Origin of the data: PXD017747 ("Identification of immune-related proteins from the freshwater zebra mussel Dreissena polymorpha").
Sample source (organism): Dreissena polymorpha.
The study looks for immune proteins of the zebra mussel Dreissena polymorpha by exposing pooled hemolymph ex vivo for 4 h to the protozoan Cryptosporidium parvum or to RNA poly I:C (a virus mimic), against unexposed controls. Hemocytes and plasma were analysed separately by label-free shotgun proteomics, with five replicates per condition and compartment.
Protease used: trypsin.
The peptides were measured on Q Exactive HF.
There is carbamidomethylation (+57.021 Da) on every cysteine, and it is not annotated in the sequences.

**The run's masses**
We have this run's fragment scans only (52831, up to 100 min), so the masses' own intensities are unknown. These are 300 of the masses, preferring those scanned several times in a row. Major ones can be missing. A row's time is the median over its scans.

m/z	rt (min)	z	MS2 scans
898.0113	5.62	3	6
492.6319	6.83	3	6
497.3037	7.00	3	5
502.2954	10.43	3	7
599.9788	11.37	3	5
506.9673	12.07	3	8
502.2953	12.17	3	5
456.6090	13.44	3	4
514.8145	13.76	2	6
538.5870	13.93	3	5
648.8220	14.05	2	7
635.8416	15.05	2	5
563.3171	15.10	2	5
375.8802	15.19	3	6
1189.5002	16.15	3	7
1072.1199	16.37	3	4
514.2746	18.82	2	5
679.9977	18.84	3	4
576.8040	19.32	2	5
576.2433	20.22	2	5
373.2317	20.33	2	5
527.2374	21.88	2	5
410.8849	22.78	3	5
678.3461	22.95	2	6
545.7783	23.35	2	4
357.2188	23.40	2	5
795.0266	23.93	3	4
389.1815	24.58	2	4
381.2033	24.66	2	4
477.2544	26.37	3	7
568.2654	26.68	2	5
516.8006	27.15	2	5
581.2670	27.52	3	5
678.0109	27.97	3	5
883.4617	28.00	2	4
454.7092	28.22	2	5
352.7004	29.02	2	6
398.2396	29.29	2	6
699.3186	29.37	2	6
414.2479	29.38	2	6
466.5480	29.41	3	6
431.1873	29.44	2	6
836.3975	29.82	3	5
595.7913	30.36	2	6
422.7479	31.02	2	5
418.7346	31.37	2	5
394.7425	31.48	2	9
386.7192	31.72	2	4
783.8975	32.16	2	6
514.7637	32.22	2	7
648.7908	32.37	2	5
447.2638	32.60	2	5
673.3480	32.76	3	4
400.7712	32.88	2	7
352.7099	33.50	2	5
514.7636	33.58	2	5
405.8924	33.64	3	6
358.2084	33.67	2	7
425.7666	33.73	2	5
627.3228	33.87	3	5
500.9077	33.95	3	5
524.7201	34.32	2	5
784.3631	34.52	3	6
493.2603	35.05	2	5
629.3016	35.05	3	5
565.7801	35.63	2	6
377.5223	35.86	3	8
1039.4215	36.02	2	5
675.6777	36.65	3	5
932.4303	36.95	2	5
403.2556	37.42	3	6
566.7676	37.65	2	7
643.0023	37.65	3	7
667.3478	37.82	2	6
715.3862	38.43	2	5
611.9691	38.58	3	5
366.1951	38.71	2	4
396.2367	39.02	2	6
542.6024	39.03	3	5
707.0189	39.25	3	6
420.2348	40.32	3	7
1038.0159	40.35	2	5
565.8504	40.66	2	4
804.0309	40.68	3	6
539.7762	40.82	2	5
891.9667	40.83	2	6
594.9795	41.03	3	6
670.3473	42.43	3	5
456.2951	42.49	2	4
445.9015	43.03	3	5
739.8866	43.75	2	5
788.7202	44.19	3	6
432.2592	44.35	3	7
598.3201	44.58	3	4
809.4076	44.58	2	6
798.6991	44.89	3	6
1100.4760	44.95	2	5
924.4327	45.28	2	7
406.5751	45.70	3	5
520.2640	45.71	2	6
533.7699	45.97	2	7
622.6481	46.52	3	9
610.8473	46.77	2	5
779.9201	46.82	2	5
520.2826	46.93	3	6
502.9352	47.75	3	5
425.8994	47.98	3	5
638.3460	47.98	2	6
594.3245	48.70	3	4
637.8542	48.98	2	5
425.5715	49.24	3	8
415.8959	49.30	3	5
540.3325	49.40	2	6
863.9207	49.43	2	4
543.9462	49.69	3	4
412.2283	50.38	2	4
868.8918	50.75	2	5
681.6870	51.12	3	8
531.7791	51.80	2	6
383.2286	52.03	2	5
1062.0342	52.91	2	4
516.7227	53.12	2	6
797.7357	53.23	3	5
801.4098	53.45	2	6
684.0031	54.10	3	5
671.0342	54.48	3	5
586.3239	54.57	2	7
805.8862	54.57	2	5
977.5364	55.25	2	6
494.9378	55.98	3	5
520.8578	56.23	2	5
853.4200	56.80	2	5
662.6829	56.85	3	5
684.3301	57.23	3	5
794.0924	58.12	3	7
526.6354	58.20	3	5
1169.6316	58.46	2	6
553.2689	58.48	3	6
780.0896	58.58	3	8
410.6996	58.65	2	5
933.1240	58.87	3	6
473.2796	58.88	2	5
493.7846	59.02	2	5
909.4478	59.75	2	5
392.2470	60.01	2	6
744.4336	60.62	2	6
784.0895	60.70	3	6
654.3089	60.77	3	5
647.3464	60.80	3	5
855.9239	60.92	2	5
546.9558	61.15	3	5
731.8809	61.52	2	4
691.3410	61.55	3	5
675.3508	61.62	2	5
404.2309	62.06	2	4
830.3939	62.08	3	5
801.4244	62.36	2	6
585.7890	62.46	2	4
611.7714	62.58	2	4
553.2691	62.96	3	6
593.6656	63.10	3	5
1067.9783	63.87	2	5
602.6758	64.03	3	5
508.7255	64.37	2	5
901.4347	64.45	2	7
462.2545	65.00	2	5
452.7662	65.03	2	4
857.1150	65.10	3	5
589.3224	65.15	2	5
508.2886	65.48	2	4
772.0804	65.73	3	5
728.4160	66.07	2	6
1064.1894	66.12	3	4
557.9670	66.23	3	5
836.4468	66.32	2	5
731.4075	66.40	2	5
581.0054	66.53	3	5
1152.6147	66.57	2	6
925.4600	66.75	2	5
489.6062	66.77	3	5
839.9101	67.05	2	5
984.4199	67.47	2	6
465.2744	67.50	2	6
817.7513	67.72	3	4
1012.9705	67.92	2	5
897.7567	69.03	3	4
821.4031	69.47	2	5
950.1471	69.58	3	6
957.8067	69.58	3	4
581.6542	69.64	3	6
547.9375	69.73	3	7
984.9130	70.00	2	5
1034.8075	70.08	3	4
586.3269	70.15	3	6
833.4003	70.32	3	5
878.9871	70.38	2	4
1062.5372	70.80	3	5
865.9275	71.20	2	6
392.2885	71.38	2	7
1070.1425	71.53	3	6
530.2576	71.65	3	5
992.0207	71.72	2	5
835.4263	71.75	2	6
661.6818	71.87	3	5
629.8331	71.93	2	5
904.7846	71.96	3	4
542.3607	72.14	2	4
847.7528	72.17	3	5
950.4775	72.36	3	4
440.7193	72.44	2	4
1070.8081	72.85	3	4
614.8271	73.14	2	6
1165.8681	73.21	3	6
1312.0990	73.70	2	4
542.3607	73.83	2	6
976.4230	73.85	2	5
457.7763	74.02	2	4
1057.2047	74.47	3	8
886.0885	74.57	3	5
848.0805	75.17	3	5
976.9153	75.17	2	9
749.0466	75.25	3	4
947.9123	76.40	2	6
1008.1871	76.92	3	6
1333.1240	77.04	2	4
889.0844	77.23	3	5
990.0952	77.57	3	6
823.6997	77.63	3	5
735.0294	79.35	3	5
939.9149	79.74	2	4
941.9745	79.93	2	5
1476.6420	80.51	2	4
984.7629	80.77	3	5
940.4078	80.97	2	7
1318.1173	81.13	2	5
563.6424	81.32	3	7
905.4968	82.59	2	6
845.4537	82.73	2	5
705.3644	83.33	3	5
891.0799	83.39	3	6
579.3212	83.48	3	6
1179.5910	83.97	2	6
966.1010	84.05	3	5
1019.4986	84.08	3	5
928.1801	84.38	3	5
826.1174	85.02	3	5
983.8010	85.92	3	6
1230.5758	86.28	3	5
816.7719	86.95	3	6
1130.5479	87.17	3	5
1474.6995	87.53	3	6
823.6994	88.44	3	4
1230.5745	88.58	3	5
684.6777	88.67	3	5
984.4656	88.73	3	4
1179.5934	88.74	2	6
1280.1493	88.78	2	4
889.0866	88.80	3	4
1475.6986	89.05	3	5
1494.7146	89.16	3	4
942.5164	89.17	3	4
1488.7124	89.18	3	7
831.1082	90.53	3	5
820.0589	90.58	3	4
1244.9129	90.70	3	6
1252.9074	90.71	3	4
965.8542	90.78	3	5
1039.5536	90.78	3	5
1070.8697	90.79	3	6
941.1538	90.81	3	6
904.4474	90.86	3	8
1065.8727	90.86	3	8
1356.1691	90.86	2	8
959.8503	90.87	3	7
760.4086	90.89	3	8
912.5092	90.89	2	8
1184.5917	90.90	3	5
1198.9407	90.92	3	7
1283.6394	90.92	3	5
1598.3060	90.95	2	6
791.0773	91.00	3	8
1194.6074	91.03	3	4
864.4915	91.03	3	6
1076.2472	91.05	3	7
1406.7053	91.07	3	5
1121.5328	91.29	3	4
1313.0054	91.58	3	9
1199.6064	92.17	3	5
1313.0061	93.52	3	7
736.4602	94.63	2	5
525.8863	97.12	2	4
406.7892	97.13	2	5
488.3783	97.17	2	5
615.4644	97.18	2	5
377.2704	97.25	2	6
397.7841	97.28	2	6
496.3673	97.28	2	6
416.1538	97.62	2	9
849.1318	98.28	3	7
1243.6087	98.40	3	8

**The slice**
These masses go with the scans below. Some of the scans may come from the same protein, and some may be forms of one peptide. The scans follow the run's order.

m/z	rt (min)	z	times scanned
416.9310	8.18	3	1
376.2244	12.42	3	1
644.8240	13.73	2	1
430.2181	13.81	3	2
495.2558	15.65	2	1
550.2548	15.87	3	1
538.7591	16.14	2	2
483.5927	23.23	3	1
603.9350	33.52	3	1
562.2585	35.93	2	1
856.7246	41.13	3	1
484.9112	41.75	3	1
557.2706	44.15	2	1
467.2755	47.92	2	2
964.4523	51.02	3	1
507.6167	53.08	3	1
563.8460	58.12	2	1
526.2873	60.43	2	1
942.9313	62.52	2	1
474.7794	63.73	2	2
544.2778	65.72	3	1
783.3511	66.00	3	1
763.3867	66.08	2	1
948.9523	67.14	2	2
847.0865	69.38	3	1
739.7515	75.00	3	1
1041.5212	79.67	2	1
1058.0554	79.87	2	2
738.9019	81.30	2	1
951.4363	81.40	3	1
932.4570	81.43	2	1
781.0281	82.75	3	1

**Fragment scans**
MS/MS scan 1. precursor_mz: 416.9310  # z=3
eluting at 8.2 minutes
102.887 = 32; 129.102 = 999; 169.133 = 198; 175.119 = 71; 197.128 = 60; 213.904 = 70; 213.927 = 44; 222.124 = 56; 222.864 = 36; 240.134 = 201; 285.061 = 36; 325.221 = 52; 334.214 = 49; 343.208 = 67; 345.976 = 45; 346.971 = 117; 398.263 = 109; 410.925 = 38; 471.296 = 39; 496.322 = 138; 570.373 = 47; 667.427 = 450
Fragment assignments:
| m/z | ion |
|---|---|
| 667.427 | y6 |
| 240.134 | b2-H2O |
| 169.133 | internal-PV-CO |
| 496.322 | y9++ |
| 398.263 | y7++ |
| 175.119 | y1 |
| 343.208 | y3 |
| 197.128 | internal-PV |
| 325.221 | internal-KPV |
| 334.214 | y6++ |
| 570.373 | y5 |
| 471.296 | y4 |
| 410.925 | p-H2O+++ |
Putative IDs:
* EKPVKPVKPAR, 0.99

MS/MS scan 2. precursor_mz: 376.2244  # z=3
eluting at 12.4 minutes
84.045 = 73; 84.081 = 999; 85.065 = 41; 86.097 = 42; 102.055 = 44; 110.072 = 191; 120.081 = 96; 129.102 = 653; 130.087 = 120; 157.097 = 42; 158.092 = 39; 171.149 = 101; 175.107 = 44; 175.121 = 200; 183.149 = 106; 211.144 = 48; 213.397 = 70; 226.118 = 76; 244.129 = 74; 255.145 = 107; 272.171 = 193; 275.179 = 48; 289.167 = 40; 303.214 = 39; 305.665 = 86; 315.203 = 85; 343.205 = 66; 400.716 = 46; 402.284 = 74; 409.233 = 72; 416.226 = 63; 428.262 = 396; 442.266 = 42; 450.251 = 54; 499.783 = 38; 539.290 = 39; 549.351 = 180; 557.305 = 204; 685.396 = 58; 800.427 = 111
Fragment assignments:
| m/z | ion |
|---|---|
| 84.081 | imm(K-NH3) |
| 428.262 | y4 |
| 557.305 | y5 |
| 175.121 | y1 |
| 272.171 | y2 |
| 800.427 | y7 |
| 255.145 | y2-NH3 |
| 84.045 | imm(E-H2O) |
| 343.205 | y6++ |
| 685.396 | y6 |
| 450.251 | y8++ |
| 211.144 | b2-NH3 |
| 400.716 | y7++ |
| 102.055 | imm(E) |
| 442.266 | b4 |
| 158.092 | y1-NH3 |
| 539.290 | y5-H2O |
| 499.783 | y9++ |
Putative IDs:
* KVVDKEGVPR, 0.99

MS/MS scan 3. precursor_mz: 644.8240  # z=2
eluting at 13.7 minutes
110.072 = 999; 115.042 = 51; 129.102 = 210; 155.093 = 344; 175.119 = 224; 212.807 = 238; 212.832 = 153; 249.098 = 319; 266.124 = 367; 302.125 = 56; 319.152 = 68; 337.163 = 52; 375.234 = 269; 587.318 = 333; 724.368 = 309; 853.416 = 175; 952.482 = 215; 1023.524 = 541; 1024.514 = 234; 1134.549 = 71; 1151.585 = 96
Fragment assignments:
| m/z | ion |
|---|---|
| 110.072 | imm(H) |
| 1023.524 | y9 |
| 266.124 | b2 |
| 587.318 | y5 |
| 249.098 | b2-NH3 |
| 724.368 | y6 |
| 375.234 | y3 |
| 175.119 | y1 |
| 952.482 | y8 |
| 853.416 | y7 |
| 1151.585 | y10 |
| 1134.549 | y10-NH3 |
| 319.152 | b3-H2O |
| 337.163 | b3 |
Putative IDs:
* HQAVEHPDVTR, 0.99

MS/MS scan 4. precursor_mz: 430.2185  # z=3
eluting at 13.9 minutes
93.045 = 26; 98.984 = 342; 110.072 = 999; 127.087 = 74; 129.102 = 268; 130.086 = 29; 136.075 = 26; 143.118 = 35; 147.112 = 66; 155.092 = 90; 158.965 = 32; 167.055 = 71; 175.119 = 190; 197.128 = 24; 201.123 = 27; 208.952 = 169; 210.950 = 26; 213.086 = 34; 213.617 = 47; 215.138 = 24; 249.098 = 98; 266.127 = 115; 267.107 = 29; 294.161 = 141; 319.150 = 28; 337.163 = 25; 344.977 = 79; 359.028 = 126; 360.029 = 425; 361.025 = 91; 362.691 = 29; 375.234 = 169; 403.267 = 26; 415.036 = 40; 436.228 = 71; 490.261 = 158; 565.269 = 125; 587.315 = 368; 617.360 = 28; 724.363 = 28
The same neutral mass as scan 3, in a different charge state and at about the same time. The peaks in common include scan 3's b2, b3, y1, y3, y5 and y6.
Fragment assignments:
| m/z | ion |
|---|---|
| 110.072 | imm(H) |
| 587.315 | y5 |
| 175.119 | y1 |
| 375.234 | y3 |
| 490.261 | y4 |
| 294.161 | y5++ |
| 565.269 | b5 |
| 266.127 | b2 |
| 249.098 | b2-NH3 |
| 436.228 | b4 |
| 213.086 | internal-PD |
| 362.691 | y6++ |
| 267.107 | internal-EH |
| 724.363 | y6 |
| 319.150 | b3-H2O |
| 201.123 | internal-VT |
| 337.163 | b3 |
Putative IDs:
* HQAVEHPDVTR, 0.99

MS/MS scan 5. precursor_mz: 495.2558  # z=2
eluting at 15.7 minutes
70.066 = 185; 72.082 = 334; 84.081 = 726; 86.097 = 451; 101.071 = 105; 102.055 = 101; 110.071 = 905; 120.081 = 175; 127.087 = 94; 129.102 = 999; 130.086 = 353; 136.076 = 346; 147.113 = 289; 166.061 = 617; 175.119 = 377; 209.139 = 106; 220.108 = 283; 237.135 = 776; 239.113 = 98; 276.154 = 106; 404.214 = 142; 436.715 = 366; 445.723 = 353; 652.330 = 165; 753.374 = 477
Fragment assignments:
| m/z | ion |
|---|---|
| 129.102 | y1-H2O |
| 110.071 | imm(H) |
| 237.135 | b2 |
| 84.081 | imm(K-NH3) |
| 753.374 | y7 |
| 436.715 | y8-H2O++ |
| 130.086 | y1-NH3 |
| 445.723 | y8++ |
| 72.082 | imm(V) |
| 147.113 | y1 |
| 120.081 | imm(F) |
| 652.330 | y6 |
| 404.214 | y4 |
| 209.139 | a2 |
| 276.154 | y2 |
| 102.055 | imm(E) |
| 239.113 | internal-HT |
Putative IDs:
* VHTFTAGEK, 0.99

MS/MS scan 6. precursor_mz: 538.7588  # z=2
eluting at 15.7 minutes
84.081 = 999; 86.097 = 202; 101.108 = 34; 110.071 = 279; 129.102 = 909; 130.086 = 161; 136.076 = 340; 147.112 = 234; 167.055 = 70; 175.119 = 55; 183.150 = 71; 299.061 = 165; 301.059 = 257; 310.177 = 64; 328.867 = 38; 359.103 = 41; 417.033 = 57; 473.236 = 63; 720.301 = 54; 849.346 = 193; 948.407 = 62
Fragment assignments:
| m/z | ion |
|---|---|
| 84.081 | imm(K-NH3) |
| 129.102 | y1-H2O |
| 136.076 | imm(Y) |
| 147.112 | y1 |
| 849.346 | y6 |
| 130.086 | y1-NH3 |
| 310.177 | y2 |
| 473.236 | y3 |
| 948.407 | y7 |
| 720.301 | y5 |
| 101.108 | a1 |
Putative IDs:
* KVESCYYK, 0.99

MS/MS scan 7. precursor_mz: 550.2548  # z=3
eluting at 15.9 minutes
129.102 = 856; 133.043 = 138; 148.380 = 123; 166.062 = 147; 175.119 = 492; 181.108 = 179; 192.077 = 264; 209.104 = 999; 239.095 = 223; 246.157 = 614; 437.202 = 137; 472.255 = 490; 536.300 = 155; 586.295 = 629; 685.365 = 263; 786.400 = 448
Fragment assignments:
| m/z | ion |
|---|---|
| 209.104 | b2 |
| 586.295 | y5 |
| 246.157 | y2 |
| 175.119 | y1 |
| 472.255 | y4 |
| 685.365 | y6 |
| 181.108 | a2 |
| 133.043 | imm(C(cam)) |
Putative IDs:
* AHVEEHCTVNPEAR, 0.99

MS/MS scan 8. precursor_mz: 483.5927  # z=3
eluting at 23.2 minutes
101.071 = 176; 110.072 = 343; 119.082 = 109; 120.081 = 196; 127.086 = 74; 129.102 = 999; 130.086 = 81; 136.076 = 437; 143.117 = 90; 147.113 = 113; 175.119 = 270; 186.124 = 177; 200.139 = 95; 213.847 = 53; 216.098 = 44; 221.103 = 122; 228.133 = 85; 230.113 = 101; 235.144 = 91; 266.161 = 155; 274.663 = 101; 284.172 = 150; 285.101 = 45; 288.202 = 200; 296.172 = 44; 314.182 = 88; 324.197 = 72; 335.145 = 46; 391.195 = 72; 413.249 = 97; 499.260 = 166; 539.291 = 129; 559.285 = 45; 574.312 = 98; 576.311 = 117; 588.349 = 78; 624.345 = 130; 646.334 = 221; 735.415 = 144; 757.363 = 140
Fragment assignments:
| m/z | ion |
|---|---|
| 129.102 | y1-H2O |
| 136.076 | imm(Y) |
| 110.072 | imm(H) |
| 646.334 | y5 |
| 120.081 | imm(F) |
| 186.124 | b2 |
| 101.071 | imm(Q) |
| 499.260 | y4 |
| 266.161 | y2-H2O |
| 284.172 | y2 |
| 757.363 | y6-NH3 |
| 576.311 | b5 |
| 147.113 | y1 |
| 413.249 | b4 |
| 200.139 | internal-QV-CO |
| 314.182 | b3 |
| 228.133 | internal-QV |
| 130.086 | y1-NH3 |
| 391.195 | internal-QVY |
| 559.285 | b5-NH3 |
| 296.172 | b3-H2O |
| 216.098 | internal-SQ |
Putative IDs:
* GKQVYVQFSQHK, 0.99

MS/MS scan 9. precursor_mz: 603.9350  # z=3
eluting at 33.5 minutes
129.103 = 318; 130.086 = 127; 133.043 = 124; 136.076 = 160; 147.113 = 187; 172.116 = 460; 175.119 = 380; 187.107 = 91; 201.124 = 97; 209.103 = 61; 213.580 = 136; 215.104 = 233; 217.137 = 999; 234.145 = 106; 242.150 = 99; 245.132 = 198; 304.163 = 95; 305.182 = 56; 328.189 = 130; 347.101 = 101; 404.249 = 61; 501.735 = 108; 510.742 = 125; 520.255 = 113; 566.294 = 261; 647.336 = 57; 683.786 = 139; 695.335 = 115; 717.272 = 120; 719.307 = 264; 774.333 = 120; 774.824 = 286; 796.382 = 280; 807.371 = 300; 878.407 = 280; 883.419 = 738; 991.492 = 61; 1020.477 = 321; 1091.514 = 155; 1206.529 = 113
Fragment assignments:
| m/z | ion |
|---|---|
| 217.137 | a2 |
| 883.419 | y7 |
| 175.119 | y1 |
| 1020.477 | y8 |
| 774.824 | y13-NH3++ |
| 796.382 | y6 |
| 719.307 | y12++ |
| 566.294 | y4 |
| 245.132 | b2 |
| 136.076 | imm(Y) |
| 1091.514 | y9 |
| 683.786 | y11++ |
| 510.742 | y8++ |
| 133.043 | imm(C(cam)) |
| 774.333 | y13-H2O++ |
| 695.335 | y5 |
| 1206.529 | y10 |
| 501.735 | y8-H2O++ |
| 347.101 | internal-ACD |
| 242.150 | internal-LQ |
| 304.163 | y2 |
| 209.103 | internal-AH |
Putative IDs:
* MLQACDAHSTEYVER, 0.99

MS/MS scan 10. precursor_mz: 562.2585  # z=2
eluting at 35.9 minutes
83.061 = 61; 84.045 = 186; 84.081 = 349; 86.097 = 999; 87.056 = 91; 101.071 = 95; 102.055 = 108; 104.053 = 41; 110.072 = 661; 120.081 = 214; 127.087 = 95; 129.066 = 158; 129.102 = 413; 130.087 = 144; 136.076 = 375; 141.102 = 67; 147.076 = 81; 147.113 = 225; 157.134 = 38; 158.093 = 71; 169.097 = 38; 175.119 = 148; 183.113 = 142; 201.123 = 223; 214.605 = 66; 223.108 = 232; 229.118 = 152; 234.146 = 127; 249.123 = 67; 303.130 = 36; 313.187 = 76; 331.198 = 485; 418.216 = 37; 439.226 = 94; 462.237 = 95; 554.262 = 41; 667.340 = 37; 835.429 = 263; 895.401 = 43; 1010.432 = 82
Fragment assignments:
| m/z | ion |
|---|---|
| 86.097 | imm(L/I) |
| 331.198 | y3 |
| 129.102 | y1-H2O |
| 84.081 | imm(K-NH3) |
| 147.113 | y1 |
| 201.123 | a2 |
| 229.118 | b2 |
| 130.087 | y1-NH3 |
| 234.146 | y2 |
| 462.237 | y4 |
| 87.056 | imm(N) |
| 1010.432 | y9 |
| 313.187 | y3-H2O |
| 895.401 | y8 |
| 104.053 | imm(M) |
| 303.130 | internal-STN |
Putative IDs:
* LDSTNMMPSK, 0.99

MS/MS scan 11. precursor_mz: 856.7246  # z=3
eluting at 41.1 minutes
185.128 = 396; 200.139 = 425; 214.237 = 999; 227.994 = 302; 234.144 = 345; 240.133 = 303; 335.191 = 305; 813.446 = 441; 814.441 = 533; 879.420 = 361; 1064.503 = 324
Fragment assignments:
| m/z | ion |
|---|---|
| 185.128 | b2 |
| 234.144 | y2 |
| 1064.503 | y9 |
| 335.191 | y3 |
Putative IDs:
* LAAKDAEKEDDEGEGEWEEVTSK with an M+3 precursor, 0.60
* something unlisted, 0.40

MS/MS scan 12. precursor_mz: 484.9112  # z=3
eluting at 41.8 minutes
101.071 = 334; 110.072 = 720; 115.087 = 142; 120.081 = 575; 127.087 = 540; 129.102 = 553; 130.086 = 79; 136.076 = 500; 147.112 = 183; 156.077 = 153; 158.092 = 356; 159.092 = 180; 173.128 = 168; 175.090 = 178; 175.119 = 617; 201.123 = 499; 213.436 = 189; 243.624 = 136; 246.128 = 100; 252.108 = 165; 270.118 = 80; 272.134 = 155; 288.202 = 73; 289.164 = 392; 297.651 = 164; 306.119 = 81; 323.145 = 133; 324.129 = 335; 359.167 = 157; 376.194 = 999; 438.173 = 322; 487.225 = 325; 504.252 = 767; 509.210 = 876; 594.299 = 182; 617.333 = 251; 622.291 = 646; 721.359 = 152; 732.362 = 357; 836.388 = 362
Fragment assignments:
| m/z | ion |
|---|---|
| 376.194 | y4 |
| 509.210 | b5 |
| 504.252 | y5 |
| 110.072 | imm(H) |
| 622.291 | b6 |
| 175.119 | y1 |
| 289.164 | y3 |
| 836.388 | b8 |
| 732.362 | y7 |
| 158.092 | y1-NH3 |
| 324.129 | b3 |
| 101.071 | imm(Q) |
| 487.225 | y5-NH3 |
| 438.173 | b4 |
| 617.333 | y6 |
| 594.299 | a6 |
| 252.108 | internal-HN |
| 359.167 | y4-NH3 |
| 272.134 | y3-NH3 |
| 721.359 | b7 |
| 243.624 | y5-H2O++ |
| 323.145 | internal-AHN |
| 306.119 | b3-H2O |
Putative IDs:
* DAHNALVDIQSGGR, 0.99

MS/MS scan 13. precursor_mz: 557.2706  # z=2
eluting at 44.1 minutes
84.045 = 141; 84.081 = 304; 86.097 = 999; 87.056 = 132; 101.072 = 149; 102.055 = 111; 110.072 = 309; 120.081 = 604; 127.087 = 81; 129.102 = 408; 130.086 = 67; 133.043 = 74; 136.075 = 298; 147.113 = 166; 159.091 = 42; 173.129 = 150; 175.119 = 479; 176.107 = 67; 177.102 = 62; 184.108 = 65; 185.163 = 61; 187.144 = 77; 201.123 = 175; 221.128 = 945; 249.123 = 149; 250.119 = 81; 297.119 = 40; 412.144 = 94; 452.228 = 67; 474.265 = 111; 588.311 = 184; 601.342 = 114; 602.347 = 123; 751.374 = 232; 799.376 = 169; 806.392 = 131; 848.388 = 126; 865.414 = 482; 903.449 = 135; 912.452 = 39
Fragment assignments:
| m/z | ion |
|---|---|
| 86.097 | imm(L/I) |
| 221.128 | a2 |
| 120.081 | imm(F) |
| 865.414 | y7 |
| 175.119 | y1 |
| 136.075 | imm(Y) |
| 751.374 | y6 |
| 588.311 | y5 |
| 249.123 | b2 |
| 87.056 | imm(N) |
| 848.388 | y7-NH3 |
| 474.265 | y4 |
Putative IDs:
* TFNYNAIDR, 0.99

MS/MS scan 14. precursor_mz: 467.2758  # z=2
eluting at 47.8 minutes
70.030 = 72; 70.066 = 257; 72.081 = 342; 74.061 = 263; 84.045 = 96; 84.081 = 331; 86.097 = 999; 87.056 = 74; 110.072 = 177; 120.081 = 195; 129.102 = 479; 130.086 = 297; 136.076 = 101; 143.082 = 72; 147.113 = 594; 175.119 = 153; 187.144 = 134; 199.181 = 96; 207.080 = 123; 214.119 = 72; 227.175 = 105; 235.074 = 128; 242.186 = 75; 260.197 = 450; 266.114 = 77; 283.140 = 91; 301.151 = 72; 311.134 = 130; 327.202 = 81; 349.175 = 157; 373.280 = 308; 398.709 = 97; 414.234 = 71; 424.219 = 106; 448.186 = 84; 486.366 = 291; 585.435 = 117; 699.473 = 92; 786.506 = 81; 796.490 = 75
Fragment assignments:
| m/z | ion |
|---|---|
| 86.097 | imm(L/I) |
| 147.113 | y1 |
| 129.102 | y1-H2O |
| 260.197 | y2 |
| 72.081 | imm(V) |
| 84.081 | imm(K-NH3) |
| 373.280 | y3 |
| 130.086 | y1-NH3 |
| 486.366 | y4 |
| 235.074 | b2 |
| 207.080 | a2 |
| 585.435 | y5 |
| 227.175 | internal-LL |
| 199.181 | internal-LL-CO |
| 699.473 | y6 |
| 283.140 | internal-SNV-H2O |
| 448.186 | b4 |
| 786.506 | y7 |
| 327.202 | internal-NVL |
| 242.186 | y2-H2O |
| 87.056 | imm(N) |
| 301.151 | internal-SNV |
| 214.119 | internal-NV |
| 414.234 | internal-SNVL |
Putative IDs:
* M[+15.9949]SNVLLLK, 0.99

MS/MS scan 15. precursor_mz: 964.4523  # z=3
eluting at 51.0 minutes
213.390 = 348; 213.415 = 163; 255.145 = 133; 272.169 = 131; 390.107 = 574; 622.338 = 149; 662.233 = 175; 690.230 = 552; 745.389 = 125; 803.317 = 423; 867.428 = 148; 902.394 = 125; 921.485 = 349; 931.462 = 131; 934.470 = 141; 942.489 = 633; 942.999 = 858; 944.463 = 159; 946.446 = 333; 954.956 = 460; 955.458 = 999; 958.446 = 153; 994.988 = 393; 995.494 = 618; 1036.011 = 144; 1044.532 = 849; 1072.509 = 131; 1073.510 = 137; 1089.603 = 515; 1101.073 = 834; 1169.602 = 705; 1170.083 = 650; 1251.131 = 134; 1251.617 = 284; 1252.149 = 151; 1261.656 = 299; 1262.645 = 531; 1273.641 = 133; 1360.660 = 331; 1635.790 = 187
Fragment assignments:
| m/z | ion |
|---|---|
| 1044.532 | y17++ |
| 1101.073 | y18++ |
| 1169.602 | y19++ |
| 995.494 | y16++ isotope |
| 390.107 | b3 |
| 690.230 | b5 |
| 1089.603 | y9 |
| 803.317 | b6 |
| 994.988 | y16++ |
| 662.233 | a5 |
| 958.446 | p-NH3+++ |
| 1036.011 | y17-NH3++ |
| 1251.131 | y20++ |
| 255.145 | y2-NH3 |
| 272.169 | y2 |
| 902.394 | b7 |
| 745.389 | y12++ |
Putative IDs:
* CNDYHLVQQNEREDNQLYIVSPR with an M+1 precursor, 0.90

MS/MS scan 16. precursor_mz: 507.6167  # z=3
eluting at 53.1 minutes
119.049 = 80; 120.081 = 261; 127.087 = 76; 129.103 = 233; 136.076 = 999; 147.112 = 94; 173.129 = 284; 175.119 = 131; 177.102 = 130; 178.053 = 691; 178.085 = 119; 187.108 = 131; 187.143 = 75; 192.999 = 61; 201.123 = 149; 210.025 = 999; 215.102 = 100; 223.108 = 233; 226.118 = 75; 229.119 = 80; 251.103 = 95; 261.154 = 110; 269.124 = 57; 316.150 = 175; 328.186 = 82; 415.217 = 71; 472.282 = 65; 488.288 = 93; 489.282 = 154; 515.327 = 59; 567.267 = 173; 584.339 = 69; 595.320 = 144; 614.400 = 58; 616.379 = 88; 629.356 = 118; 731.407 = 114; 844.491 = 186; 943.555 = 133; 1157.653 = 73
Fragment assignments:
| m/z | ion |
|---|---|
| 136.076 | imm(Y) |
| 129.103 | y1-H2O |
| 223.108 | a2 |
| 844.491 | y8 |
| 316.150 | internal-SID |
| 943.555 | y9 |
| 731.407 | y7 |
| 261.154 | y2 |
| 251.103 | b2 |
| 147.112 | y1 |
| 488.288 | y5 |
| 616.379 | y6 |
| 328.186 | internal-IDV |
| 1157.653 | y11 |
| 415.217 | internal-SIDV |
| 472.282 | y9++ |
Putative IDs:
* YSIDVVLDKGAVNK, 0.99

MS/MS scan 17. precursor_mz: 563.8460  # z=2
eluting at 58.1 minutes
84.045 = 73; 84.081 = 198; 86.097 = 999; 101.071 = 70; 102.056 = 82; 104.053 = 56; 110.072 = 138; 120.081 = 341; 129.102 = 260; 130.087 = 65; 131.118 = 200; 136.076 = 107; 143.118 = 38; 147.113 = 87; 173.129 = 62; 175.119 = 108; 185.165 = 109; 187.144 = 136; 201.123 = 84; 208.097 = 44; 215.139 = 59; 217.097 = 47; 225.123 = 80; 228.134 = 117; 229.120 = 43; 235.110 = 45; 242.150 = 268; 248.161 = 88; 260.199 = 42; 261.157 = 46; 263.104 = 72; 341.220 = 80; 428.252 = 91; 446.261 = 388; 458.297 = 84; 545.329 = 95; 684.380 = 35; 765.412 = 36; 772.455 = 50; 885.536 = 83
Fragment assignments:
| m/z | ion |
|---|---|
| 86.097 | imm(L/I) |
| 446.261 | y4 |
| 242.150 | b2 |
| 129.102 | y1-H2O |
| 84.081 | imm(K-NH3) |
| 228.134 | internal-LN |
| 545.329 | y5 |
| 428.252 | y4-H2O |
| 248.161 | y2 |
| 147.113 | y1 |
| 885.536 | y8 |
| 225.123 | b2-NH3 |
| 341.220 | internal-LNI |
| 84.045 | imm(Q-NH3) |
| 101.071 | imm(Q) |
| 130.087 | y1-NH3 |
| 772.455 | y7 |
Putative IDs:
* LQLNIVPTTK, 0.99

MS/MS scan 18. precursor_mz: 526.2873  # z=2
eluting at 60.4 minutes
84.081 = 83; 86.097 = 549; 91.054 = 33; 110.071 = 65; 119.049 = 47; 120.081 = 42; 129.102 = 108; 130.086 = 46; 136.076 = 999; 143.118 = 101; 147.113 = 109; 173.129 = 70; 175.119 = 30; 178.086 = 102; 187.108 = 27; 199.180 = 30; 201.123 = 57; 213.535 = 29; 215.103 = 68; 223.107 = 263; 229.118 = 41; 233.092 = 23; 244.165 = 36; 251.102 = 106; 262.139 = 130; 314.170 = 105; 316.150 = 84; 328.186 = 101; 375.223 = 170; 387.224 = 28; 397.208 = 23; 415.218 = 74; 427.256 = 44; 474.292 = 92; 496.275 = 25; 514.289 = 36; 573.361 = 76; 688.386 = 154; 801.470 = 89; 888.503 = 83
Against scan 16, the neutral mass is about 469.27 Da lighter. Recurring here: that scan's b2 and y1. Shifted by that mass: that scan's y7 to 262.139 (y2 here), y8 to 375.223 (y3 here), y9 to 474.292 (y4 here), y11 to 688.386 (y6 here).
Fragment assignments:
| m/z | ion |
|---|---|
| 136.076 | imm(Y) |
| 86.097 | imm(L/I) |
| 223.107 | a2 |
| 375.223 | y3 |
| 688.386 | y6 |
| 262.139 | y2 |
| 147.113 | y1 |
| 129.102 | y1-H2O |
| 251.102 | b2 |
| 314.170 | internal-DVV |
| 328.186 | internal-IDV |
| 474.292 | y4 |
| 801.470 | y7 |
| 316.150 | internal-SID |
| 84.081 | imm(K-NH3) |
| 888.503 | y8 |
| 573.361 | y5 |
| 415.218 | internal-SIDV |
| 173.129 | internal-SI-CO |
| 215.103 | internal-DV |
| 201.123 | internal-SI |
| 130.086 | y1-NH3 |
| 427.256 | internal-IDVV |
| 229.118 | internal-ID |
| 187.108 | internal-DV-CO |
| 233.092 | b2-H2O |
Putative IDs:
* YSIDVVLDK, 0.99

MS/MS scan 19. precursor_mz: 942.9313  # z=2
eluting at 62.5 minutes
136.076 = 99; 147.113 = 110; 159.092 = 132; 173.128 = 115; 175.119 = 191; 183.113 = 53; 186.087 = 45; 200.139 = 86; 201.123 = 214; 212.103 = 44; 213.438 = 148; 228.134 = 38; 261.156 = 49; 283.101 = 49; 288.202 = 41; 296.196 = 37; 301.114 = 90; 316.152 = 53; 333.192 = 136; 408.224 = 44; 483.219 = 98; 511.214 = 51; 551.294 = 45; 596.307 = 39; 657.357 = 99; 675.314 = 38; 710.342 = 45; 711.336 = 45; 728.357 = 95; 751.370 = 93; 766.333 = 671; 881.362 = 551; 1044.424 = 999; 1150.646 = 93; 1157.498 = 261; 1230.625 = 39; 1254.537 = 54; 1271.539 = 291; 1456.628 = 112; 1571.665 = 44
Fragment assignments:
| m/z | ion |
|---|---|
| 1044.424 | y8 |
| 766.333 | y6 |
| 881.362 | y7 |
| 1271.539 | y10 |
| 1157.498 | y9 |
| 201.123 | b2 |
| 175.119 | y1 |
| 173.128 | a2 |
| 1456.628 | y12 |
| 136.076 | imm(Y) |
| 728.357 | b7 |
| 301.114 | internal-DGQ |
| 200.139 | internal-NI-CO |
| 1254.537 | y10-NH3 |
| 183.113 | b2-H2O |
| 316.152 | internal-SLD |
| 710.342 | b7-H2O |
| 711.336 | b7-NH3 |
| 186.087 | internal-GQ |
| 1571.665 | y13 |
| 288.202 | y2 |
| 596.307 | b6-H2O |
| 228.134 | internal-NI |
| 296.196 | b3-H2O |
Putative IDs:
* LSLDGQNIYN[+0.9840]GCCTLR, 0.99

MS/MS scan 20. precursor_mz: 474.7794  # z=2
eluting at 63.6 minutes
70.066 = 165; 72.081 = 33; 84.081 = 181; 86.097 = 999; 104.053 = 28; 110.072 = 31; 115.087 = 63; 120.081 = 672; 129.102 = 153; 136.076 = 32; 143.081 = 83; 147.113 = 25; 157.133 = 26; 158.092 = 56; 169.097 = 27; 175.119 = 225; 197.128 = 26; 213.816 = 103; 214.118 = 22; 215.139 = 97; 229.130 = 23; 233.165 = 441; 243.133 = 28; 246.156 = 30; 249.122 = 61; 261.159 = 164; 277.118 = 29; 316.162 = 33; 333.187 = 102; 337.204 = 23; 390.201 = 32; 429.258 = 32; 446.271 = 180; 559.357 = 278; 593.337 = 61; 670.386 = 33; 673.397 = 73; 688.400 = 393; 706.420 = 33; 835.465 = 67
Fragment assignments:
| m/z | ion |
|---|---|
| 86.097 | imm(L/I) |
| 120.081 | imm(F) |
| 233.165 | a2 |
| 688.400 | y6 |
| 559.357 | y5 |
| 175.119 | y1 |
| 446.271 | y4 |
| 261.159 | b2 |
| 333.187 | y3 |
| 215.139 | internal-EI-CO |
| 835.465 | y7 |
| 249.122 | internal-FE-CO |
| 158.092 | y1-NH3 |
| 316.162 | y3-NH3 |
| 670.386 | y6-H2O |
| 390.201 | b3 |
| 246.156 | y2 |
| 277.118 | internal-FE |
| 243.133 | internal-EI |
| 229.130 | y2-NH3 |
Putative IDs:
* LFEIISAR, 0.99

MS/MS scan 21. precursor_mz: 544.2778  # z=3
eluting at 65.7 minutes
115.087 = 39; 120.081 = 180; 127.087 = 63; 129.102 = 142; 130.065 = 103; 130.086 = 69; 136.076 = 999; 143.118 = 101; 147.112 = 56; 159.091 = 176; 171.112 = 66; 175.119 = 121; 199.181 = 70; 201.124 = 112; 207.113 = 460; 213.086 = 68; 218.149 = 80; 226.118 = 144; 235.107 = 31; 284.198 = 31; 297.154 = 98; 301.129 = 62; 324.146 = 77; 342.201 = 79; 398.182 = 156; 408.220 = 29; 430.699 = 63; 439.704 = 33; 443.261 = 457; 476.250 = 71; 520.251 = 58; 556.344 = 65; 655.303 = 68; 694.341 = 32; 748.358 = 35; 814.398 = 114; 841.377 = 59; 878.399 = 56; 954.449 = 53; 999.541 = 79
Fragment assignments:
| m/z | ion |
|---|---|
| 136.076 | imm(Y) |
| 207.113 | a2 |
| 443.261 | y4 |
| 159.091 | imm(W) |
| 398.182 | internal-PYH |
| 226.118 | internal-PQ |
| 129.102 | y1-H2O |
| 201.124 | y2-NH3 |
| 297.154 | internal-PQA |
| 218.149 | y2 |
| 999.541 | y8 |
| 324.146 | internal-HW |
| 130.086 | y1-NH3 |
| 556.344 | y5 |
| 301.129 | internal-YH |
| 841.377 | internal-PYHWAW |
| 147.112 | y1 |
| 235.107 | b2 |
Putative IDs:
* AYPYHWAWLPQAK, 0.99

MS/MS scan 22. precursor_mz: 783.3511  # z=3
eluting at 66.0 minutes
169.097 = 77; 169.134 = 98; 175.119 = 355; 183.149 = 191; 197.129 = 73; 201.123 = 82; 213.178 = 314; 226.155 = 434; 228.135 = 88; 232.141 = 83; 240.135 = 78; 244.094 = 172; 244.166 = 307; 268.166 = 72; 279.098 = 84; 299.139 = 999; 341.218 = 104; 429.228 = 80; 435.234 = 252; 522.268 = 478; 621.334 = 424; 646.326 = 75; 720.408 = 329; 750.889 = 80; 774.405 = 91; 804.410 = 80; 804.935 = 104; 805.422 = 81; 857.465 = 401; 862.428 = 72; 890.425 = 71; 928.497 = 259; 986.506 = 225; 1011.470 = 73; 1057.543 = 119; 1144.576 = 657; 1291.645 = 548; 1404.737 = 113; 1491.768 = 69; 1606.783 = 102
Fragment assignments:
| m/z | ion |
|---|---|
| 299.139 | a2 |
| 1144.576 | y10 |
| 1291.645 | y11 |
| 522.268 | y4 |
| 621.334 | y5 |
| 857.465 | y7 |
| 175.119 | y1 |
| 720.408 | y6 |
| 928.497 | y8 |
| 435.234 | y3 |
| 244.094 | internal-DQ |
| 1057.543 | y9 |
| 1404.737 | y12 |
| 1606.783 | y14 |
| 279.098 | internal-YD |
| 201.123 | internal-SL |
| 429.228 | y7++ |
| 646.326 | y11++ |
| 1011.470 | y18++ |
| 1491.768 | y13 |
Putative IDs:
* YYDGDQDSLFSEAHVVSPYR, 0.99

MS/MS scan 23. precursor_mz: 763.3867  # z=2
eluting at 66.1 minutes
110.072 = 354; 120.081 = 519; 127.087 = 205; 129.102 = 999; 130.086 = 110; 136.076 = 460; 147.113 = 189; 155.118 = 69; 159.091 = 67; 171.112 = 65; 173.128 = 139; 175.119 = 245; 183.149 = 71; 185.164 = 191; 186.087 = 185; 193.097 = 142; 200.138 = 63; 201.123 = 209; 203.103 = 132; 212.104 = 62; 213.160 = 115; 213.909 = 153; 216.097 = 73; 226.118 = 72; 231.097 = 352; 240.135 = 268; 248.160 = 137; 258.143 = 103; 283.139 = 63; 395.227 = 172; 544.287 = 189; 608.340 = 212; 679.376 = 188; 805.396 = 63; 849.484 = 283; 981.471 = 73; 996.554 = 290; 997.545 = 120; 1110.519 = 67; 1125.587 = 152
Fragment assignments:
| m/z | ion |
|---|---|
| 129.102 | y1-H2O |
| 120.081 | imm(F) |
| 996.554 | y10 |
| 849.484 | y9 |
| 608.340 | y6 |
| 147.113 | y1 |
| 679.376 | y7 |
| 186.087 | b2 |
| 395.227 | y3 |
| 1125.587 | y11 |
| 248.160 | y2 |
| 130.086 | y1-NH3 |
Putative IDs:
* ANNTEFGLAGGVFTK, 0.99

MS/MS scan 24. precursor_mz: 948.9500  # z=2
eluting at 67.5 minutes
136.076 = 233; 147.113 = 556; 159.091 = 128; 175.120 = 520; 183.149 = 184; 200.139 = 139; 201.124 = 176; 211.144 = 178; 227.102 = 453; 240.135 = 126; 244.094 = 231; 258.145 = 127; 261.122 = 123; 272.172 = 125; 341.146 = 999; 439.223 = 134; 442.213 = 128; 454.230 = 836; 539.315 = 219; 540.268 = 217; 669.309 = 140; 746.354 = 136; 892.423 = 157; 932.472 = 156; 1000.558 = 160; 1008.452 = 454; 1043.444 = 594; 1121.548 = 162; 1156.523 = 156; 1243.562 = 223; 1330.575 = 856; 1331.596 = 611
Fragment assignments:
| m/z | ion |
|---|---|
| 341.146 | internal-PEN |
| 1330.575 | y11 |
| 454.230 | b4 |
| 1043.444 | y8 |
| 147.113 | y1 |
| 227.102 | internal-PE |
| 136.076 | imm(Y) |
| 244.094 | internal-EN |
| 1243.562 | y10 |
| 540.268 | y4 |
| 183.149 | a2 |
| 211.144 | b2 |
| 201.124 | internal-IS |
| 892.423 | y15++ |
| 1156.523 | y9 |
| 669.309 | y5 |
| 439.223 | y3 |
| 258.145 | y2-H2O |
Putative IDs:
* IPENISSIMDQETYEK, 0.99

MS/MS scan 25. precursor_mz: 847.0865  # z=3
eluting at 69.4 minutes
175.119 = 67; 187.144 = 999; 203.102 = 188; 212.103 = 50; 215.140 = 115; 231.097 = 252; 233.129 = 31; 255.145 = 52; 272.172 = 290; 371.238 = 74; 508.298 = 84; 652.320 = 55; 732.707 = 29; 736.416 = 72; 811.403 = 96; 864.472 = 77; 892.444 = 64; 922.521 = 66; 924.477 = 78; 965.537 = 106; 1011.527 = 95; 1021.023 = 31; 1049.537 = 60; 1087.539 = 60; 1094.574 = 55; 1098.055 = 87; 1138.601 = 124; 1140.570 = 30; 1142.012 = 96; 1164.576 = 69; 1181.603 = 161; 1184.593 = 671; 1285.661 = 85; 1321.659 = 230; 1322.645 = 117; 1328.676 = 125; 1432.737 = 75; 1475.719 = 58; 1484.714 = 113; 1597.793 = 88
Fragment assignments:
| m/z | ion |
|---|---|
| 1184.593 | y10 |
| 272.172 | y2 |
| 231.097 | b2 |
| 1321.659 | y11 |
| 203.102 | a2 |
| 1484.714 | y12 |
| 811.403 | y7 |
| 1597.793 | y13 |
| 1098.055 | y20++ |
| 924.477 | y8 |
| 175.119 | y1 |
| 892.444 | y15++ |
| 1087.539 | y9 |
| 1049.537 | y19++ |
| 652.320 | y11-H2O++ |
| 255.145 | y2-NH3 |
| 212.103 | internal-NP |
| 1021.023 | y18++ |
Putative IDs:
* TENPGSGLSVLYHPYLSSTYTPR, 0.99

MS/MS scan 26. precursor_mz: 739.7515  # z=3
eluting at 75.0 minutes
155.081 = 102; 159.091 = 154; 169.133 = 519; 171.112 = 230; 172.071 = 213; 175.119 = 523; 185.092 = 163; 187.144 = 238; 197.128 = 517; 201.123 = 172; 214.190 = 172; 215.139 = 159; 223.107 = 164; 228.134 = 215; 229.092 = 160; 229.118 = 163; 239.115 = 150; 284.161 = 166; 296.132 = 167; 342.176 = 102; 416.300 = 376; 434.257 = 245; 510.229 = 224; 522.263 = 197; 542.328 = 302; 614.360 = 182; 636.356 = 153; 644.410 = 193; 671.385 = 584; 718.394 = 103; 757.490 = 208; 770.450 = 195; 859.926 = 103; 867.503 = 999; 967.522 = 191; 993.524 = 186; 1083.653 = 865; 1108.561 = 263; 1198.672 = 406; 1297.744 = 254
Fragment assignments:
| m/z | ion |
|---|---|
| 1083.653 | y9 |
| 175.119 | y1 |
| 1198.672 | y10 |
| 416.300 | y3 |
| 542.328 | y9++ |
| 1297.744 | y11 |
| 171.112 | b2 |
| 757.490 | y6 |
| 644.410 | y5 |
| 967.522 | y17++ |
| 296.132 | internal-GTH |
| 342.176 | internal-LNN |
Putative IDs:
* GLLNNIGTHVDPTQLIDKIR, 0.90

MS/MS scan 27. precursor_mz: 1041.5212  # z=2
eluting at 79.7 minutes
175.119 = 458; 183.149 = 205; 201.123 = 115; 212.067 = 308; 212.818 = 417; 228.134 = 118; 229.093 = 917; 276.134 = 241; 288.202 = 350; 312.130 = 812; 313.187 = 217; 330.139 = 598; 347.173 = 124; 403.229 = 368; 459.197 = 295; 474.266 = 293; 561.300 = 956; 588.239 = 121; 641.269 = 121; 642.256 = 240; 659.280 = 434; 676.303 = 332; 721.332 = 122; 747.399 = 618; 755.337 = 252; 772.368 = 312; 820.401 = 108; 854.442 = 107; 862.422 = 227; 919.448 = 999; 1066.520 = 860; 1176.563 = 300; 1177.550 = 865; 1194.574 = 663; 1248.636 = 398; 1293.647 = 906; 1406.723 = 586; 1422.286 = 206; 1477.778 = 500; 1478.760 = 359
Fragment assignments:
| m/z | ion |
|---|---|
| 919.448 | y10 |
| 561.300 | y6 |
| 229.093 | b2 |
| 1293.647 | y13 |
| 1177.550 | y12-NH3 |
| 1066.520 | y11 |
| 312.130 | b3-H2O |
| 1194.574 | y12 |
| 747.399 | y8 |
| 330.139 | b3 |
| 1406.723 | y14 |
| 1477.778 | y15 |
| 659.280 | b6-NH3 |
| 403.229 | y4 |
| 676.303 | b6 |
| 772.368 | b7-NH3 |
| 212.067 | b2-NH3 |
| 1176.563 | y12-H2O |
| 459.197 | b4-H2O |
| 474.266 | y5 |
| 276.134 | internal-FQ |
| 862.422 | y9 |
| 313.187 | internal-QAL |
| 347.173 | internal-FQA |
| 588.239 | b5-NH3 |
| 228.134 | internal-VQ |
| 201.123 | y2-NH3 |
Putative IDs:
* NNTFQALVQFGDSVSANAAK, 0.99

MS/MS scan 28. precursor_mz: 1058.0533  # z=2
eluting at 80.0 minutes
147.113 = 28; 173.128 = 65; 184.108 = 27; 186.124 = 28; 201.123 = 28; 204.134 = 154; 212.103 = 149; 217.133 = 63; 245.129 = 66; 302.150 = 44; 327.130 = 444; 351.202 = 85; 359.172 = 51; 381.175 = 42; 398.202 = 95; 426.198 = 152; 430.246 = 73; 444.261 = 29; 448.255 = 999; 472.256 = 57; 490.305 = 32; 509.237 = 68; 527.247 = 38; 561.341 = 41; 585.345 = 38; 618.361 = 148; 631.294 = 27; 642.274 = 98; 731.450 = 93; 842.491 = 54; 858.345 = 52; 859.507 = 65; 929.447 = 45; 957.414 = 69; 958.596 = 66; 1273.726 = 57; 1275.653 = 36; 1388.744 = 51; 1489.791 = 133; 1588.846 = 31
Fragment assignments:
| m/z | ion |
|---|---|
| 448.255 | y4 |
| 327.130 | internal-PND |
| 204.134 | y2 |
| 426.198 | internal-PNDV |
| 212.103 | internal-PN |
| 618.361 | y6 |
| 1489.791 | y14 |
| 642.274 | internal-PNDVTD |
| 731.450 | y7 |
| 351.202 | y3 |
| 430.246 | y4-H2O |
| 509.237 | b5-H2O |
| 245.129 | internal-PF |
| 859.507 | y8 |
| 173.128 | a2 |
| 217.133 | internal-PF-CO |
| 1273.726 | y12 |
| 1388.744 | y13 |
| 302.150 | internal-PFG |
| 561.341 | y5 |
| 527.247 | b5 |
| 1588.846 | y15 |
| 147.113 | y1 |
| 201.123 | b2 |
| 186.124 | y2-H2O |
| 184.108 | internal-PN-CO |
Putative IDs:
* SLPNDVTDSEVVQLGIPFGK, 0.99

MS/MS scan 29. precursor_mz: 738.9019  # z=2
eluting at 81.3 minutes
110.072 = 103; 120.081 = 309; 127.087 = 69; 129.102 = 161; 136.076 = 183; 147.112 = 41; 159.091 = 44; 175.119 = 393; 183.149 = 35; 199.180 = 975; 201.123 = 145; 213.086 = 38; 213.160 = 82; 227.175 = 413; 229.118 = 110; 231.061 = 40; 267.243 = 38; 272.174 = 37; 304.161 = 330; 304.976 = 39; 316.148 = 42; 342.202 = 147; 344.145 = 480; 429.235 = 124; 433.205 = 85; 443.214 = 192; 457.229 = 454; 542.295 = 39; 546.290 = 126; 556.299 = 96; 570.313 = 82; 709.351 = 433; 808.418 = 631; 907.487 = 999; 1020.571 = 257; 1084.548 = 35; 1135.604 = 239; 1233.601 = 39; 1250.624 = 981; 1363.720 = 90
Fragment assignments:
| m/z | ion |
|---|---|
| 907.487 | y7 |
| 1250.624 | y10 |
| 199.180 | a2 |
| 808.418 | y6 |
| 344.145 | internal-IDD |
| 457.229 | b4 |
| 709.351 | y5 |
| 227.175 | b2 |
| 175.119 | y1 |
| 304.161 | y2 |
| 1020.571 | y8 |
| 1135.604 | y9 |
| 443.214 | internal-DDIV |
| 136.076 | imm(Y) |
| 342.202 | b3 |
| 201.123 | internal-ID-CO |
| 546.290 | y4 |
| 429.235 | a4 |
| 229.118 | internal-ID |
| 1363.720 | y11 |
| 433.205 | y3 |
| 570.313 | b5 |
| 213.160 | internal-IV |
| 231.061 | internal-DD |
| 1233.601 | y10-NH3 |
Putative IDs:
* IIDDIVVYLEER, 0.99

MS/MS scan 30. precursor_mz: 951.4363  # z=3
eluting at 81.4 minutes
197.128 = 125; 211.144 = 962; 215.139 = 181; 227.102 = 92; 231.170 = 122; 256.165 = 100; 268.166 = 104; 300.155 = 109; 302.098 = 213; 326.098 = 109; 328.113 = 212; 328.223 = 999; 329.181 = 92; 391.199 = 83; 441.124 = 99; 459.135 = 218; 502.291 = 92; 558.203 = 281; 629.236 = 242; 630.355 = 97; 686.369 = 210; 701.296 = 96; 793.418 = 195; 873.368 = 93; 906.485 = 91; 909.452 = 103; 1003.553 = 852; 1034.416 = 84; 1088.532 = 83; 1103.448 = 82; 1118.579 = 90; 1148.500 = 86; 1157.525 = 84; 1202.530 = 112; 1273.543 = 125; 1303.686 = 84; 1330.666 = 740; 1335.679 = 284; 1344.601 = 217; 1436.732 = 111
Fragment assignments:
| m/z | ion |
|---|---|
| 1003.553 | y8 |
| 1330.666 | y11 |
| 328.113 | internal-PDD |
| 793.418 | y6 |
| 1202.530 | y20++ |
| 300.155 | b3 |
| 630.355 | y5 |
| 502.291 | y4 |
| 1118.579 | y9 |
Putative IDs:
* GLEFEYGGFENNYPDDPLYQEVVR with an M+2 precursor, 0.85
* something unlisted, 0.15

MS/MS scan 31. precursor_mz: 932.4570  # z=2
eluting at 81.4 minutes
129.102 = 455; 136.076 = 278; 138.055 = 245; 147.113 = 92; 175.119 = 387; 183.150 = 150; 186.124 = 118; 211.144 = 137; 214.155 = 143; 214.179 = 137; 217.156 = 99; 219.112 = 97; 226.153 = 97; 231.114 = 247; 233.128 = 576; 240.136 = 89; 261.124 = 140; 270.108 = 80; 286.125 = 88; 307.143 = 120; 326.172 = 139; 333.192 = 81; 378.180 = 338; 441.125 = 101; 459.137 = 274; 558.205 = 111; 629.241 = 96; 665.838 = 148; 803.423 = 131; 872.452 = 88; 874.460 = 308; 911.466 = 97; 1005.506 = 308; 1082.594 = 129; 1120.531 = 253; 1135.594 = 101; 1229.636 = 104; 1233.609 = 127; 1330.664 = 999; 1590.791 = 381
Fragment assignments:
| m/z | ion |
|---|---|
| 1330.664 | y12 |
| 233.128 | internal-PY-CO |
| 175.119 | y1 |
| 1590.791 | y14 |
| 1005.506 | y9 |
| 874.460 | y8 |
| 136.076 | imm(Y) |
| 1120.531 | y10 |
| 183.150 | internal-PL-CO |
| 665.838 | y12++ |
| 261.124 | internal-PY |
| 326.172 | internal-PLD |
| 211.144 | internal-PL |
| 803.423 | y7 |
| 1233.609 | y11 |
| 333.192 | y3 |
Putative IDs:
* SSVPYPLDMALEEVGTR, 0.90

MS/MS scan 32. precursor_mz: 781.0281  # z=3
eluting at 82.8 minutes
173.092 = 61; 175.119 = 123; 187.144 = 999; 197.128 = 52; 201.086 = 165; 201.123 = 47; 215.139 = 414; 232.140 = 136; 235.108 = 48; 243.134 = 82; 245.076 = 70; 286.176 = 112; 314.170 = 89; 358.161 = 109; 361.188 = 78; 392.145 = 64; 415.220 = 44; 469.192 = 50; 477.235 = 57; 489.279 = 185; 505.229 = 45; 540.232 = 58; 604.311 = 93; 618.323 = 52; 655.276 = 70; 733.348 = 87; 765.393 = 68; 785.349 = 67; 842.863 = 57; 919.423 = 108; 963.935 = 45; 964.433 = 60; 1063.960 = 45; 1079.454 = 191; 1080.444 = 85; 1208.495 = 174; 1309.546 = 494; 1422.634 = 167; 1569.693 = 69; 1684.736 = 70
Fragment assignments:
| m/z | ion |
|---|---|
| 187.144 | a2 |
| 1309.546 | y10 |
| 215.139 | b2 |
| 1079.454 | y8 |
| 489.279 | y4 |
| 1208.495 | y9 |
| 1422.634 | b12 |
| 201.086 | internal-AE |
| 232.140 | y2 |
| 175.119 | y1 |
| 286.176 | b3 |
| 358.161 | internal-LED |
| 919.423 | b8 |
| 604.311 | y5 |
| 314.170 | internal-LAE |
| 733.348 | y6 |
| 243.134 | internal-EL |
| 361.188 | y3 |
| 1684.736 | y13 |
| 655.276 | y10++ |
| 245.076 | internal-ED |
| 1569.693 | y12 |
| 785.349 | y12++ |
| 392.145 | internal-EDF |
| 173.092 | internal-AE-CO |
| 964.433 | y15++ isotope |
| 540.232 | y8++ |
| 842.863 | y13++ |
| 477.235 | internal-DFIT |
| 197.128 | b2-H2O |
| 1063.960 | y17++ |
| 505.229 | internal-LEDF |
| 963.935 | y15++ |
| 415.220 | b4 |
Putative IDs:
* TLAELEDFITECWEDKEGR, 0.99

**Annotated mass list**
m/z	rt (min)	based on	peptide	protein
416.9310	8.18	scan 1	EKPVKPVKPAR	Eukaryotic translation initiation factor 3 subunit C (A0A9D4MRZ6)
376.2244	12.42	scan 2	KVVDKEGVPR	Eukaryotic translation initiation factor 3 subunit C (A0A9D4MRZ6)
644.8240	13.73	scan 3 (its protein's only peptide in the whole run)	HQAVEHPDVTR	Microsomal glutathione S-transferase 1 (A0A9D4JZ27) (rests on one peptide)
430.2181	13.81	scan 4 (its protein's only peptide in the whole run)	HQAVEHPDVTR	Microsomal glutathione S-transferase 1 (A0A9D4JZ27) (rests on one peptide)
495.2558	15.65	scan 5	VHTFTAGEK	RING-type E3 ubiquitin transferase (A0A9D4GKV6)
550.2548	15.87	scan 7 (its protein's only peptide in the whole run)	AHVEEHCTVNPEAR	U1-type domain-containing protein (A0A9D4GW99) (rests on one peptide)
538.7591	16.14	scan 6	KVESCYYK	Eukaryotic translation initiation factor 3 subunit C (A0A9D4MRZ6)
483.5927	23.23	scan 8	GKQVYVQFSQHK	RRM domain-containing protein (A0A9D4BIB9)
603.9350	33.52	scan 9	MLQACDAHSTEYVER	Eukaryotic translation initiation factor 3 subunit C (A0A9D4MRZ6)
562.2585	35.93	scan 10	LDSTNMMPSK	RRM domain-containing protein (A0A9D4BIB9)
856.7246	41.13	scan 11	LAAKDAEKEDDEGEGEWEEVTSK with an M+3 precursor (uncertain)	Eukaryotic translation initiation factor 3 subunit C (A0A9D4MRZ6), if the peptide is right
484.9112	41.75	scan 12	DAHNALVDIQSGGR	Eukaryotic translation initiation factor 3 subunit C (A0A9D4MRZ6)
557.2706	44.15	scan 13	TFNYNAIDR	Phosphatidylinositol 4-kinase type 2 (A0A9D4EX97)
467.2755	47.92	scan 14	M[+15.9949]SNVLLLK	RRM domain-containing protein (A0A9D4BIB9)
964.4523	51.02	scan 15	CNDYHLVQQNEREDNQLYIVSPR with an M+1 precursor	Vacuolar protein sorting-associated protein 41 homolog (A0A9D4C4Y4)
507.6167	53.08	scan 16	YSIDVVLDKGAVNK	60S ribosomal protein L27 (A0A9D4CDY1)
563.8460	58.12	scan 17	LQLNIVPTTK	Phosphatidylinositol 4-kinase type 2 (A0A9D4EX97)
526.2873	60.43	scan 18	YSIDVVLDK	60S ribosomal protein L27 (A0A9D4CDY1)
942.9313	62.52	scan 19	LSLDGQNIYN[+0.9840]GCCTLR	RRM domain-containing protein (A0A9D4BIB9)
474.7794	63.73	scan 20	LFEIISAR	Eukaryotic translation initiation factor 3 subunit C (A0A9D4MRZ6)
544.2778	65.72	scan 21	AYPYHWAWLPQAK	Phosphatidylinositol 4-kinase type 2 (A0A9D4EX97)
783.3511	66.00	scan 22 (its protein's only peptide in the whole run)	YYDGDQDSLFSEAHVVSPYR	RBR-type E3 ubiquitin transferase (A0A9D4KLC2) (rests on one peptide)
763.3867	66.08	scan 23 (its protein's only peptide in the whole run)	ANNTEFGLAGGVFTK	Aldehyde dehydrogenase domain-containing protein (A0A9D4K7Q8) (rests on one peptide)
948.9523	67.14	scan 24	IPENISSIMDQETYEK	CAAX prenyl protease (A0A9D4CJW7)
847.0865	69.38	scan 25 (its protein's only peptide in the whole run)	TENPGSGLSVLYHPYLSSTYTPR	Uncharacterized protein (A0A9D4HK83) (rests on one peptide)
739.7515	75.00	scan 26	GLLNNIGTHVDPTQLIDKIR	Vacuolar protein sorting-associated protein 41 homolog (A0A9D4C4Y4)
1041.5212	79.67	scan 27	NNTFQALVQFGDSVSANAAK	RRM domain-containing protein (A0A9D4BIB9)
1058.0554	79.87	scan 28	SLPNDVTDSEVVQLGIPFGK	RRM domain-containing protein (A0A9D4BIB9)
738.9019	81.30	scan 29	IIDDIVVYLEER	Eukaryotic translation initiation factor 3 subunit C (A0A9D4MRZ6)
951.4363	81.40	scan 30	GLEFEYGGFENNYPDDPLYQEVVR with an M+2 precursor	Phosphatidylinositol 4-kinase type 2 (A0A9D4EX97)
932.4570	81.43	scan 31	SSVPYPLDMALEEVGTR	Vacuolar protein sorting-associated protein 41 homolog (A0A9D4C4Y4)
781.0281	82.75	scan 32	TLAELEDFITECWEDKEGR	Eukaryotic translation initiation factor 3 subunit C (A0A9D4MRZ6)

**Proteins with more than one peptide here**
- Scans 1, 2, 6, 9, 12, 20, 29 and 32: 8 peptides of Eukaryotic translation initiation factor 3 subunit C (DPMN_006469, A0A9D4MRZ6). These scans cover residues 144-153, 158-176, 247-257, 364-371, 487-501, 511-522, 535-542 and 631-644 of its 924 residues. Scan 11 may belong here too.
- Scans 8, 10, 14, 19, 27 and 28: 6 peptides of RRM domain-containing protein (DPMN_081978, A0A9D4BIB9). These scans cover residues 110-119, 125-152, 183-194 and 269-304 of its 647 residues.
- Scans 13, 17, 21 and 30: 4 peptides of Phosphatidylinositol 4-kinase type 2 (DPMN_165679, A0A9D4EX97). These scans cover residues 48-71, 159-168, 176-184 and 319-331 of its 440 residues.
- Scans 15, 26 and 31: 3 peptides of Vacuolar protein sorting-associated protein 41 homolog (DPMN_060078, A0A9D4C4Y4). These scans cover residues 350-372, 654-670 and 732-751 of its 868 residues.
- Scans 16 and 18: 2 peptides of 60S ribosomal protein L27 (DPMN_064641, A0A9D4CDY1). These scans cover residues 85-98 of its 136 residues.